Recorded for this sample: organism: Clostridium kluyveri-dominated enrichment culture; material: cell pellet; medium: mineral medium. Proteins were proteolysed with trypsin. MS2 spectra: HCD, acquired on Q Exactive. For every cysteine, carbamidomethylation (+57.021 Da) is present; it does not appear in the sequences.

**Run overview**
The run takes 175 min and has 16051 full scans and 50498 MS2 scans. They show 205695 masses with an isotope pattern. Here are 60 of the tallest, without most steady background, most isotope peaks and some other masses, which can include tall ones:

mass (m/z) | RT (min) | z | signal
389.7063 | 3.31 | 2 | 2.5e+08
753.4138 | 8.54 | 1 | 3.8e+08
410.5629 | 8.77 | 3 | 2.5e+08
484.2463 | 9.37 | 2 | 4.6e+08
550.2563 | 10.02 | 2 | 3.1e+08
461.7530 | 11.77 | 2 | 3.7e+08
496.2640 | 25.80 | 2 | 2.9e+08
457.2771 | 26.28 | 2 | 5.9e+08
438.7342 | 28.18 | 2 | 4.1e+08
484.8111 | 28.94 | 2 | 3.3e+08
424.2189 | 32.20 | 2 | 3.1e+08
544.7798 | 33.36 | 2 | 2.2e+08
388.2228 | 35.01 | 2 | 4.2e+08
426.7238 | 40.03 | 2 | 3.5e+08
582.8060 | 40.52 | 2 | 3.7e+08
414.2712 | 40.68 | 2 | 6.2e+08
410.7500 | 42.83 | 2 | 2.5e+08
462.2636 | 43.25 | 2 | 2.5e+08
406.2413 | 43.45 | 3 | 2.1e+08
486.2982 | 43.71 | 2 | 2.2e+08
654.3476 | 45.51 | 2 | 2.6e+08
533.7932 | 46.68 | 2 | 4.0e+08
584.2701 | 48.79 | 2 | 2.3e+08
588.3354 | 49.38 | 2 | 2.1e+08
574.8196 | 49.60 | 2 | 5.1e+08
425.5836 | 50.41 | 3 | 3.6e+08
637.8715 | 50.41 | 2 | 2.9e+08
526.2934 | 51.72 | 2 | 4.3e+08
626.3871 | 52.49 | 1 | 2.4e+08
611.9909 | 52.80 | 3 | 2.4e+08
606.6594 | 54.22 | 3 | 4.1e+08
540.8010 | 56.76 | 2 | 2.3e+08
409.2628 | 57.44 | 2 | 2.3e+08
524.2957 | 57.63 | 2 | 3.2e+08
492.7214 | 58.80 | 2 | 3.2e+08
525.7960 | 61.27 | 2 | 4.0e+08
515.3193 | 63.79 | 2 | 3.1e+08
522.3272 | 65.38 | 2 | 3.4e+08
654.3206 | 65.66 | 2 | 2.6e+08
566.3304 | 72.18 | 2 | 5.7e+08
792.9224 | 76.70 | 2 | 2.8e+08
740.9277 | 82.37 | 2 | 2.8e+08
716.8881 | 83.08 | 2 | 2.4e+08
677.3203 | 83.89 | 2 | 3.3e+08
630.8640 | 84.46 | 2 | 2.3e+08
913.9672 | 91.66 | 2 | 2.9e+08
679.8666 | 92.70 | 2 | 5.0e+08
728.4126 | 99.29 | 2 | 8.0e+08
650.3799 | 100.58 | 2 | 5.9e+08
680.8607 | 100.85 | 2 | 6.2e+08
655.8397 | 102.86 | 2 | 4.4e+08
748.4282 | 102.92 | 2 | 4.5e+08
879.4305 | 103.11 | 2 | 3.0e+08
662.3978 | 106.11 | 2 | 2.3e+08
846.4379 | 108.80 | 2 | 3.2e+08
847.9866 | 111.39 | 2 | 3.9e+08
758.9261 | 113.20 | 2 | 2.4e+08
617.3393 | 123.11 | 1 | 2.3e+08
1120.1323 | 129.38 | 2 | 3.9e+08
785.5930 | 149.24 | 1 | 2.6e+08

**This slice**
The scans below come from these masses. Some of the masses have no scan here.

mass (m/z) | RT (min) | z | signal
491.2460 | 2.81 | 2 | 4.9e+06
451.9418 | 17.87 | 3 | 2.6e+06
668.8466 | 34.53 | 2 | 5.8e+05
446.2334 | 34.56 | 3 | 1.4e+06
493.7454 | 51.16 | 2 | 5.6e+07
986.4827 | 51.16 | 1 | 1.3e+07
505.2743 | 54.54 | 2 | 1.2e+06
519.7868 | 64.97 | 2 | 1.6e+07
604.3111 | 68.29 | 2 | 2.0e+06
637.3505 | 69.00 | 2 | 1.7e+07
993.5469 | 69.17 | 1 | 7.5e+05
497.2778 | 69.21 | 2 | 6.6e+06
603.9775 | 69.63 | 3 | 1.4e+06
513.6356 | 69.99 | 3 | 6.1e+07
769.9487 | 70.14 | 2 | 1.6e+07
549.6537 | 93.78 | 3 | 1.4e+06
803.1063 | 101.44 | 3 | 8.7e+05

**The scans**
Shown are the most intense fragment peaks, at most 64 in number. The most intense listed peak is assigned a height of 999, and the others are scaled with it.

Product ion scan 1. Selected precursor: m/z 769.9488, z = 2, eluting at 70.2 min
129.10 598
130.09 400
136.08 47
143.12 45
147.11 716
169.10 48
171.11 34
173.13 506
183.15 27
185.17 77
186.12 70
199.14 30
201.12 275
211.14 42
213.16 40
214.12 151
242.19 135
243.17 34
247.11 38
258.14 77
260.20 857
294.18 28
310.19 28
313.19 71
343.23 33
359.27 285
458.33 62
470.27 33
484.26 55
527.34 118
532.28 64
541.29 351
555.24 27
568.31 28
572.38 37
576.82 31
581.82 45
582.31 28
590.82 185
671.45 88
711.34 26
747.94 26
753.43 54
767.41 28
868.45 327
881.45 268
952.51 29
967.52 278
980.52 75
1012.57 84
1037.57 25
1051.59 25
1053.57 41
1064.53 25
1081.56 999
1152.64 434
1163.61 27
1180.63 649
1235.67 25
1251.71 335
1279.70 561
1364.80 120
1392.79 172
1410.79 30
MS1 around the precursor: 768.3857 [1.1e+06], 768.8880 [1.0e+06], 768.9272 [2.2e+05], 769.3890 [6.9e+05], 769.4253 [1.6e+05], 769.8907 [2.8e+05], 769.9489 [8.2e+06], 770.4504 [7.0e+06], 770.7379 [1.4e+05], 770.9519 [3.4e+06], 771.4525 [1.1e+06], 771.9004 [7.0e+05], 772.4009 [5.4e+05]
Fragment ions:
- y1 +K, 147.11
- y2 +L, 260.20
- y3 +V, 359.27
- y4 +V, 458.33
- y5 +N, 572.38
- y6 +V, 671.45
- y9 +PED, 1012.57
- b2 +TV, 201.12
- b3 +G, 258.14
- b5 +IR, 527.34
- b7 +PE, 753.43
- b8 +D, 868.45
- b9 +V, 967.52
- b9(2+), 484.26
- b10 +N, 1081.56
- b10(2+), 541.29
- b11 +V, 1180.63
- b11(2+), 590.82
- b12 +V, 1279.70
- b13 +L, 1392.79
- y1-18, 129.10
- y1-17, 130.09
- y2-18, 242.19
- y2-17, 243.17
- b10-17, 1064.53
- b10-18(2+), 532.28
- b11-17, 1163.61
- b11-18(2+), 581.82
- b11-17(2+), 582.31
- a2, 173.13
- a10, 1053.57
- a11, 1152.64
- a12, 1251.71
- a13, 1364.80
- internal GI-28, 143.12
- internal GI, 171.11
- internal VL-28, 185.17
- internal VN-28, 186.12
- internal VV, 199.14
- internal VL, 213.16
- internal VN, 214.12
- internal VNV, 313.19
- internal PEDVN, 555.24
Top hit: TVGIRPEDVNVVLK, probability 99%

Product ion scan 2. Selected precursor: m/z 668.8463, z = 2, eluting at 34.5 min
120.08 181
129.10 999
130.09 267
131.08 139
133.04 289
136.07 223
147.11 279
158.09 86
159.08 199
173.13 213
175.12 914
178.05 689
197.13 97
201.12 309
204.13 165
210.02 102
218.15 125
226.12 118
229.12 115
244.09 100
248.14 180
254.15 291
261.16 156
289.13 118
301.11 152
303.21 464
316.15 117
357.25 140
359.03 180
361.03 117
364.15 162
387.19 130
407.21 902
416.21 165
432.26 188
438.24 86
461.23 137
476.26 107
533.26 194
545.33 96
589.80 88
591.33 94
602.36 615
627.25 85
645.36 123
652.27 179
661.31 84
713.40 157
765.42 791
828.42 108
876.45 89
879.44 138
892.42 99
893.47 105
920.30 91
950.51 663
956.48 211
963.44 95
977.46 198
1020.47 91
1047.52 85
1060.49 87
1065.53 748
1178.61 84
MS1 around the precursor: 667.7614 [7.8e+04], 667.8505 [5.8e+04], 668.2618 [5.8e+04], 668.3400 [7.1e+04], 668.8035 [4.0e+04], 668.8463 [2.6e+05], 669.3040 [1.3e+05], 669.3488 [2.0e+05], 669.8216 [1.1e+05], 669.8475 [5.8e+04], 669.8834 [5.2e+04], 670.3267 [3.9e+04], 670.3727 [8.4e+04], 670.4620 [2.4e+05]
Fragment ions:
- y1 +R, 175.12
- y2 +K, 303.21
- y3 +E, 432.26
- y4 +L, 545.33
- y5 +G, 602.36
- y6 +Y, 765.42
- y7 +Q, 893.47
- y8 +G, 950.51
- y9 +D, 1065.53
- y9(2+), 533.26
- y10 +L, 1178.61
- y10(2+), 589.80
- b2 +AS, 159.08
- b4 +LD, 387.19
- y1-17, 158.09
- y7-17, 876.45
- y7-18(2+), 438.24
- y9-18, 1047.52
- b3-18, 254.15
- a2, 131.08
- internal SL-28, 173.13
- internal SL, 201.12
- internal LD, 229.12
- internal SLD, 316.15
- immonium Y, 136.07
Top hit: ASLDGQYGLEKR, probability 99%

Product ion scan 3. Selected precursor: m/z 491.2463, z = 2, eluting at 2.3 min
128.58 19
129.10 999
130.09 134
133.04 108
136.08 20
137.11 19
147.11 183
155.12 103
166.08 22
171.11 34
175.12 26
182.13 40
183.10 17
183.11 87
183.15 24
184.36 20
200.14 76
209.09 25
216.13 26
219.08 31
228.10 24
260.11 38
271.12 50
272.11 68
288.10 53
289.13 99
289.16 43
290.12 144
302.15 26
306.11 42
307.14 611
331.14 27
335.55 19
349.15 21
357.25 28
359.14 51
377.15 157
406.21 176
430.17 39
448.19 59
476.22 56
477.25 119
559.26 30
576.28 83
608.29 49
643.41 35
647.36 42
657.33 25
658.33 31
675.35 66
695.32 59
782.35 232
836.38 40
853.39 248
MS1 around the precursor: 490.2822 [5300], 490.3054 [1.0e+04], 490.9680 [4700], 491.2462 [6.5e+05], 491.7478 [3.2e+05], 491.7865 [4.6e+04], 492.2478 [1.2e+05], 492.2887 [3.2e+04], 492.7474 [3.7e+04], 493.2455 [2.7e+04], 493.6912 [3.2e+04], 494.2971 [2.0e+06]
Fragment ions:
- y1 +K, 147.11
- y2 +C, 307.14
- y3 +V, 406.21
- y4 +A, 477.25
- y5 +M, 608.29
- y6 +S, 695.32
- y7 +S, 782.35
- y8 +A, 853.39
- b2 +KA, 200.14
- b6, 576.28
- b7 +V, 675.35
- y1-18, 129.10
- y1-17, 130.09
- y2-18, 289.13
- y2-17, 290.12
- b2-18, 182.13
- b2-17, 183.11
- b6-17, 559.26
- a7, 647.36
- internal AV, 171.11
- internal SM, 219.08
- internal VC, 260.11
- internal SSM-18, 288.10
- internal MAV, 302.15
- internal SSM, 306.11
- internal AVC, 331.14
- internal ASSM, 377.15
- immonium C(cam), 133.04
Top hit: KASSMAVCK, probability 99%

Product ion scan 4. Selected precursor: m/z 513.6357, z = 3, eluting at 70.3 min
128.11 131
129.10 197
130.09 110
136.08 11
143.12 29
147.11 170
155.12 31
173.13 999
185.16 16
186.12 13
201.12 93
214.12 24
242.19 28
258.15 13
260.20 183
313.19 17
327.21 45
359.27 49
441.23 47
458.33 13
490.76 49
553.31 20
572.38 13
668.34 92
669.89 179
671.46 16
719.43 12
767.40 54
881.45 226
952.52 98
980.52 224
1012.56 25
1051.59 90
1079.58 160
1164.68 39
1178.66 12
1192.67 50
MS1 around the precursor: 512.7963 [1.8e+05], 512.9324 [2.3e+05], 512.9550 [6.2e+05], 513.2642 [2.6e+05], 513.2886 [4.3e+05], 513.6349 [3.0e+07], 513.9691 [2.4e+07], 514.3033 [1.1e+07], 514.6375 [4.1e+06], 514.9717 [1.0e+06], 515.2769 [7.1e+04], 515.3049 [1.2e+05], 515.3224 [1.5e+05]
The same neutral mass as scan 1, in a different charge state and at about the same time. Recurring here: that scan's b2, b3, y1, y2, y3, y4, y5 and y9.
Fragment ions:
- y1 +K, 147.11
- y2 +L, 260.20
- y3 +V, 359.27
- y4 +V, 458.33
- y5 +N, 572.38
- y9, 1012.56
- y12(2+) +GIR, 669.89
- y13(2+) +V, 719.43
- b2 +TV, 201.12
- b3 +G, 258.15
- y1-18, 129.10
- y1-17, 130.09
- y2-18, 242.19
- a2, 173.13
- internal VN-28, 186.12
- internal VN, 214.12
- internal VNV, 313.19
- internal GIR, 327.21
Top hit: TVGIRPEDVNVVLK, probability 99%

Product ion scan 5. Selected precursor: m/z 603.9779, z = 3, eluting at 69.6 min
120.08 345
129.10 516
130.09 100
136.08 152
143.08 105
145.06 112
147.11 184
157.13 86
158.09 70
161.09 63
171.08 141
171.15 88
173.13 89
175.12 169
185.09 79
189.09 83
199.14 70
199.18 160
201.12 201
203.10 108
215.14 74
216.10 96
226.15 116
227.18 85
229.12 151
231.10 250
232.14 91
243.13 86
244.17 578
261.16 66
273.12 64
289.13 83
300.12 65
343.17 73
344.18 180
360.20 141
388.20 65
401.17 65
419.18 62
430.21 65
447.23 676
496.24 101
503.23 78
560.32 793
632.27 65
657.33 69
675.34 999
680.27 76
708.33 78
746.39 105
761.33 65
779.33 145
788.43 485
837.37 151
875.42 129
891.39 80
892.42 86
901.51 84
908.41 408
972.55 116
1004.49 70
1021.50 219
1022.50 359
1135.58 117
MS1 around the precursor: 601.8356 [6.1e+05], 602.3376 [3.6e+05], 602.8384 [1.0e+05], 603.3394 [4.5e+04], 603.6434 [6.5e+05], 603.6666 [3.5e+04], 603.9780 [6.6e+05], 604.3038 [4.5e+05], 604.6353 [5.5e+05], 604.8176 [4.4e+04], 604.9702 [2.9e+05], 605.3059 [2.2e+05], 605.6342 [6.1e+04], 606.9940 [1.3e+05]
Fragment ions:
- y1 +R, 175.12
- y2 +G, 232.14
- y3 +Q, 360.20
- y4 +S, 447.23
- y5 +L, 560.32
- y6 +D, 675.34
- y7 +L, 788.43
- y8 +L, 901.51
- y9 +A, 972.55
- b6, 708.33
- b7 +E, 837.37
- b8 +A, 908.41
- b9 +L, 1021.50
- y1-17, 158.09
- y3-17, 343.17
- y4-17, 430.21
- y6-18, 657.33
- b8-17, 891.39
- internal LS-28, 173.13
- internal LL-28, 199.18
- internal LS, 201.12
- internal TE-28, 203.10
- internal NT, 216.10
- internal LL, 227.18
- internal LD, 229.12
- internal TE, 231.10
- internal SQG, 273.12
- immonium Y, 136.08
- b9 13C, 1022.50
Top hit: KYSNNTEALLDLSQGR via the M+1 peak, probability 99%

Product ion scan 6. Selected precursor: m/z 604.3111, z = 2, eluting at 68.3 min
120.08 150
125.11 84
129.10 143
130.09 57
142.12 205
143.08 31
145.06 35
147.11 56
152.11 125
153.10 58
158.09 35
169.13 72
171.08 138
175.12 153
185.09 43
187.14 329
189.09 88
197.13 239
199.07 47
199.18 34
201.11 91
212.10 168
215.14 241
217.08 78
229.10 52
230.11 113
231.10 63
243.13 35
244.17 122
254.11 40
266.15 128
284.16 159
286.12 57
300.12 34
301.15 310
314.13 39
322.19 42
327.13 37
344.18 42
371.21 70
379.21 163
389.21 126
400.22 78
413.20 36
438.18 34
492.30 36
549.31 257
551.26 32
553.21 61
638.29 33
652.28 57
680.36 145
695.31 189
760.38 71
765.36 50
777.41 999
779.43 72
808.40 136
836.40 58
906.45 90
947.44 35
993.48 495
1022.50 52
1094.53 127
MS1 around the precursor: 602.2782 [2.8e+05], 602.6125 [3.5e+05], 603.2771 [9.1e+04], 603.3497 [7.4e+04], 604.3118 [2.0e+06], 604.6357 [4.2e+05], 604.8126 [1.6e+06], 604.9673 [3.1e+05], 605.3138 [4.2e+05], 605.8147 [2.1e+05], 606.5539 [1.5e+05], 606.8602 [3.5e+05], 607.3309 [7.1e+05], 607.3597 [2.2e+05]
Fragment ions:
- y1 +R, 175.12
- y2 +F, 322.19
- y3 +G, 379.21
- y4 +I, 492.30
- y5 +G, 549.31
- y6 +M, 680.36
- y7 +P, 777.41
- y7(2+), 389.21
- y8 +E, 906.45
- y9 +S, 993.48
- y10 +T, 1094.53
- b2 +LT, 215.14
- y1-17, 158.09
- y7-17, 760.38
- b2-18, 197.13
- b3-18, 284.16
- b4-18, 413.20
- a2, 187.14
- internal TS-18, 171.08
- internal TS, 189.09
- internal SE-18, 199.07
- internal PM-28, 201.11
- internal SE, 217.08
- internal PM, 229.10
- internal PMG, 286.12
- internal SEP, 314.13
- immonium F, 120.08
Top hit: LTSEPMGIGFR, probability 99%

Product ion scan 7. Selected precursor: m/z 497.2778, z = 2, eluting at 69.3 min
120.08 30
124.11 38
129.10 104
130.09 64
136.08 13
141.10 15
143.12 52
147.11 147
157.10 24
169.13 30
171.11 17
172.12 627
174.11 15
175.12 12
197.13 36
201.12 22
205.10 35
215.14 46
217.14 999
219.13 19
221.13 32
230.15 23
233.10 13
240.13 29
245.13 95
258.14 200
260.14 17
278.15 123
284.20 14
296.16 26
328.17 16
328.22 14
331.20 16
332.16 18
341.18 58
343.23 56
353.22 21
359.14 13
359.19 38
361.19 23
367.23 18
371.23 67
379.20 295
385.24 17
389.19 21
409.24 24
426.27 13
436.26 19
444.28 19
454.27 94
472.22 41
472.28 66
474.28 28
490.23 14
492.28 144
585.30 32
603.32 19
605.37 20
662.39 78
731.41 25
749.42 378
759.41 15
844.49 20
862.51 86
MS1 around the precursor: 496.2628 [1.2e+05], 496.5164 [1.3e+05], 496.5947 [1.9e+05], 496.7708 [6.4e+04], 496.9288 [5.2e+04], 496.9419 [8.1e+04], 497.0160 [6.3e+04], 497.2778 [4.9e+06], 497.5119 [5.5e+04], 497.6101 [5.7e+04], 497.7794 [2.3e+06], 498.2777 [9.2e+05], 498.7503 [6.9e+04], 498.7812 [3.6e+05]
Fragment ions:
- y1 +K, 147.11
- y2 +M, 278.15
- y3 +T, 379.20
- y4 +I, 492.28
- y5 +I, 605.37
- y6 +G, 662.39
- y7 +S, 749.42
- y8 +L, 862.51
- b2 +ML, 245.13
- b3 +S, 332.16
- b4 +G, 389.19
- y1-18, 129.10
- y1-17, 130.09
- y2-18, 260.14
- y3-18, 361.19
- y4-18, 474.28
- y7-18, 731.41
- y8-18, 844.49
- a2, 217.14
- internal GI-28, 143.12
- internal GI, 171.11
- internal IT-18, 197.13
- internal LS, 201.12
- internal TM-28, 205.10
- internal IT, 215.14
- internal TM, 233.10
- internal LSG-18, 240.13
- internal LSG, 258.14
- internal GII, 284.20
- internal IIT, 328.22
- internal LSGI, 371.23
- internal GIIT, 385.24
Top hit: MLSGIITMK, probability 99%

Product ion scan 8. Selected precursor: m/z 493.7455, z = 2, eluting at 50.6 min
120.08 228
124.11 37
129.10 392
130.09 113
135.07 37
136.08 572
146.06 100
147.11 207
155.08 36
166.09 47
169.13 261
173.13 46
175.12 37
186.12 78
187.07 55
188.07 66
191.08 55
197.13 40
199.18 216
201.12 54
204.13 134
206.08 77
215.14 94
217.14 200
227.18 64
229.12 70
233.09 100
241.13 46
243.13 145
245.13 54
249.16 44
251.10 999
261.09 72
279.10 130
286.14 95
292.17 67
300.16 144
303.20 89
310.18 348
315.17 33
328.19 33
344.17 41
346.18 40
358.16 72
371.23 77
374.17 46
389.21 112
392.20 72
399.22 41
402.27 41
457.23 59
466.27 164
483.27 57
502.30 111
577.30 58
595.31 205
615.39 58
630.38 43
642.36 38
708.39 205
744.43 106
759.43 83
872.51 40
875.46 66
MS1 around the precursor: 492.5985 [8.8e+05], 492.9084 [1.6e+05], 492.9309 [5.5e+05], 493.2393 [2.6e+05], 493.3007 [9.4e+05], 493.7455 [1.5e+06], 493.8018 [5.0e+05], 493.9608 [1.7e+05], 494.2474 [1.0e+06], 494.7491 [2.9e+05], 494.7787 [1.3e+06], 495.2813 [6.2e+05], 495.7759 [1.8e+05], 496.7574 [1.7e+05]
Fragment ions:
- y1 +K, 147.11
- y2 +Y, 310.18
- y4 +GV, 466.27
- y5 +E, 595.31
- y6 +I, 708.39
- b2 +DY, 279.10
- y1-18, 129.10
- y1-17, 130.09
- y2-18, 292.17
- y5-18, 577.30
- b2-18, 261.09
- b3-18, 374.17
- a2, 251.10
- internal EG, 187.07
- internal IE-28, 215.14
- internal IE, 243.13
- internal EGV, 286.14
- internal IEG, 300.16
- internal IEGV, 399.22
- immonium Y, 136.08
Top hit: DYIEGVYK, probability 90%

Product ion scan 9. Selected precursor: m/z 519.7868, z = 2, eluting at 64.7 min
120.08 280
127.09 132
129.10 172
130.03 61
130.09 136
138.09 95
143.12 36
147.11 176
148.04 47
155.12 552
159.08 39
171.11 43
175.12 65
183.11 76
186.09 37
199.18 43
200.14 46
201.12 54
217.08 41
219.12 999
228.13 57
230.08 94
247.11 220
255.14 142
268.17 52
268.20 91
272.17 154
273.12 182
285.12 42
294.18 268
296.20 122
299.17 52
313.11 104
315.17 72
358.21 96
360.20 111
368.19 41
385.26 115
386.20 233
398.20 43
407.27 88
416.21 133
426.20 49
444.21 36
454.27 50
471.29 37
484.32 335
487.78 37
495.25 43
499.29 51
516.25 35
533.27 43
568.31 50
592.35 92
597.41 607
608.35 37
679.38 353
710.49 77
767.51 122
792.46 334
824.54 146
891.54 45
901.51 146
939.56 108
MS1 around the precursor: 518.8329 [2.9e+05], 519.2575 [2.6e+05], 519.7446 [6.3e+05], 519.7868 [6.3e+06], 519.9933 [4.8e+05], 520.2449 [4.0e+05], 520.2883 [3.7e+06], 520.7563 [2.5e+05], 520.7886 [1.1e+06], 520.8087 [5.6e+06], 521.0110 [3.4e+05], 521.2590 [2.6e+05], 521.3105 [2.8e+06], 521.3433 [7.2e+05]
Fragment ions:
- y1 +K, 147.11
- y2 +F, 294.18
- y3 +L, 407.27
- y5 +AN, 592.35
- y6 +S, 679.38
- y7 +I, 792.46
- y8 +V, 891.54
- b2 +M(+15.99)V, 247.11
- b3 +I, 360.20
- y1-18, 129.10
- y1-17, 130.09
- b2-64, 183.11
- b3-64, 296.20
- b5-64, 454.27
- b6-64, 568.31
- a2, 219.12
- prec-64(2+), 487.78
- internal SAN, 273.12
- internal ANL, 299.17
- internal ISAN, 386.20
- immonium F, 120.08
Top hit: M(+15.99)VISANLFK, probability 99%

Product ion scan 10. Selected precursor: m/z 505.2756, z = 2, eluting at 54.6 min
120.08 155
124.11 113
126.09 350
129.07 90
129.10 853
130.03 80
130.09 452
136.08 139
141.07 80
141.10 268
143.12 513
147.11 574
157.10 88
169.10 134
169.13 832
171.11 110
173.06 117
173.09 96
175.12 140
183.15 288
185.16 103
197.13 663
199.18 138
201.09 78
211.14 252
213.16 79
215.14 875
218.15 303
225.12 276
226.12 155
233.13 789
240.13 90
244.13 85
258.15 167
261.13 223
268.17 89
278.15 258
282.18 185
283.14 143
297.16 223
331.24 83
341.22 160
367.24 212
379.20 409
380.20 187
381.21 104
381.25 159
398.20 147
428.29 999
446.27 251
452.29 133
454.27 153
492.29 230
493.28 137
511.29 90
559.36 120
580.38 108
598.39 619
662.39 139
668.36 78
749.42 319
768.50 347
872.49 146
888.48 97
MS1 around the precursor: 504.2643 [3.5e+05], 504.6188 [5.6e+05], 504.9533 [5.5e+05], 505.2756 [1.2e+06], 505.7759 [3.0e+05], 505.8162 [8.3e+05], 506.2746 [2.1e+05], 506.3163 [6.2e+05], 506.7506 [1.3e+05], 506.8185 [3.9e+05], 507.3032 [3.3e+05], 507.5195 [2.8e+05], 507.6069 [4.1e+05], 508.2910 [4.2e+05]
Against scan 7, this peptide measures about 16.00 Da heavier. Recurring here: scan 7's y1, y2, y3, y4, y6 and y7. Moved by the same mass: that scan's b2 to 261.13.
Fragment ions:
- y1 +K, 147.11
- y2 +M, 278.15
- y3 +T, 379.20
- y4 +I, 492.29
- y6 +GI, 662.39
- y7 +S, 749.42
- b2 +M(+15.99)L, 261.13
- y1-18, 129.10
- y1-17, 130.09
- b2-64, 197.13
- b5-64, 454.27
- a2, 233.13
- internal LSG-18, 240.13
- internal LSG, 258.15
Top hit: M(+15.99)LSGIITMK, probability 99%

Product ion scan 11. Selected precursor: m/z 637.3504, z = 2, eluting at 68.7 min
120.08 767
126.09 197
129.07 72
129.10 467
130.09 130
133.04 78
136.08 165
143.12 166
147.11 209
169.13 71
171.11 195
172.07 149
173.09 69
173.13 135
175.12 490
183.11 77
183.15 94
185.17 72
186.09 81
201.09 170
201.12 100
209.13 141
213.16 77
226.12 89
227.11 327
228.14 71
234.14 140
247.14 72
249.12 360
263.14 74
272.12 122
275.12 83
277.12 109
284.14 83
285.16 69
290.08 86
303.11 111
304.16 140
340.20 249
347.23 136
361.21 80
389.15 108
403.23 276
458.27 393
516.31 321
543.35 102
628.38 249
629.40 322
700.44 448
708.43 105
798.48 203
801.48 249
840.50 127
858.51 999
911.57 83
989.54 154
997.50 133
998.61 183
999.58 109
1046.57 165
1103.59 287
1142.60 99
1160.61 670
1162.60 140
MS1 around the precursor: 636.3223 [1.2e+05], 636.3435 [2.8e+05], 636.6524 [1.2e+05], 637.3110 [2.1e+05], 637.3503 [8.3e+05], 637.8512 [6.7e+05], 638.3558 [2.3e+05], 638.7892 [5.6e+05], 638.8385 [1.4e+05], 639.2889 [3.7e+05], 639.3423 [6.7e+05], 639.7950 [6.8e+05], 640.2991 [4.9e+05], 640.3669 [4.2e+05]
Fragment ions:
- y1 +R, 175.12
- y2 +E, 304.16
- y3 +V, 403.23
- y4 +I, 516.31
- y5 +L, 629.40
- y6 +A, 700.44
- y7 +T, 801.48
- y8 +G, 858.51
- y9 +M, 989.54
- y10 +G, 1046.57
- y11 +G, 1103.59
- y12 +G, 1160.61
- b2 +IG, 171.11
- b3 +G, 228.14
- b4 +G, 285.16
- y8-18, 840.50
- y12-18, 1142.60
- a2, 143.12
- internal GGG, 172.07
- internal TA, 173.09
- internal IV-28, 185.17
- internal IV, 213.16
- internal GGGM, 303.11
Top hit: IGGGMGTALIVER, probability 99%

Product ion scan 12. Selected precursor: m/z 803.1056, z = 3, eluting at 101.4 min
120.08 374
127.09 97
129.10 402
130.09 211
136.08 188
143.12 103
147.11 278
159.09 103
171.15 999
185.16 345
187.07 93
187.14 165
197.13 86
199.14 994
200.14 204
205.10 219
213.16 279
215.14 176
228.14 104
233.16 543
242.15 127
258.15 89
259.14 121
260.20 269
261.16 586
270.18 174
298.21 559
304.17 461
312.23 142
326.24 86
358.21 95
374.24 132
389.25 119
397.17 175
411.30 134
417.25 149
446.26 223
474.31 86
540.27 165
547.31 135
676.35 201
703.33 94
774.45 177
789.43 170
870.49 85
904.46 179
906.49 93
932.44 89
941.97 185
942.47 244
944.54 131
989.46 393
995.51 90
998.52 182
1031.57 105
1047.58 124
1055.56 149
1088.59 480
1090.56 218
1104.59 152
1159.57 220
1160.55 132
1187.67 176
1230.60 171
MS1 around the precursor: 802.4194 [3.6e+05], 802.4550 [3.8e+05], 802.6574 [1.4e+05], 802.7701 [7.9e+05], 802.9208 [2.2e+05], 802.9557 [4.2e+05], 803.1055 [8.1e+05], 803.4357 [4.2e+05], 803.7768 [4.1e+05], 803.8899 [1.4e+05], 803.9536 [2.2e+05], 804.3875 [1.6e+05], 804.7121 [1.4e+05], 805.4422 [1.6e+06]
Fragment ions:
- y1 +K, 147.11
- y2 +L, 260.20
- y4 +GE, 446.26
- y6 +TE, 676.35
- y7 +I, 789.43
- y8 +D, 904.46
- y16(2+), 941.97
- y17(2+) +L, 998.52
- y19(2+) +VL, 1104.59
- b2 +VV, 199.14
- b3 +V, 298.21
- b4 +L, 411.30
- y1-18, 129.10
- y1-17, 130.09
- a2, 171.15
- internal VVL, 312.23
- internal VLL, 326.24
- immonium W, 159.09
- y16(2+) 13C, 942.47
Top hit: VVVLLGQNHDKLWDITEGELK via the M+1 peak, probability 98%

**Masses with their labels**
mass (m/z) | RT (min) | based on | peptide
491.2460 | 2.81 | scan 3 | KASSMAVCK
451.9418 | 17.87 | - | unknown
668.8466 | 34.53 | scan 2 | ASLDGQYGLEKR
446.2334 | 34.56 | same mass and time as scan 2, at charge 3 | ASLDGQYGLEKR
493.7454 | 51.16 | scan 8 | DYIEGVYK
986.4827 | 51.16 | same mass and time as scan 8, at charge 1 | DYIEGVYK
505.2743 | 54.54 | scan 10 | M(+15.99)LSGIITMK
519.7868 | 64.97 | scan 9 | M(+15.99)VISANLFK
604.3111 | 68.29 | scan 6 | LTSEPMGIGFR
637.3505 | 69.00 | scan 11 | IGGGMGTALIVER
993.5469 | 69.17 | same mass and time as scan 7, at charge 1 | MLSGIITMK
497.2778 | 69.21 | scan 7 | MLSGIITMK
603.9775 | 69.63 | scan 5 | KYSNNTEALLDLSQGR via the M+1 peak
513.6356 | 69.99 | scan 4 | TVGIRPEDVNVVLK
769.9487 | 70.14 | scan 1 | TVGIRPEDVNVVLK
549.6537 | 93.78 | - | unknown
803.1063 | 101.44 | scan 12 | VVVLLGQNHDKLWDITEGELK via the M+1 peak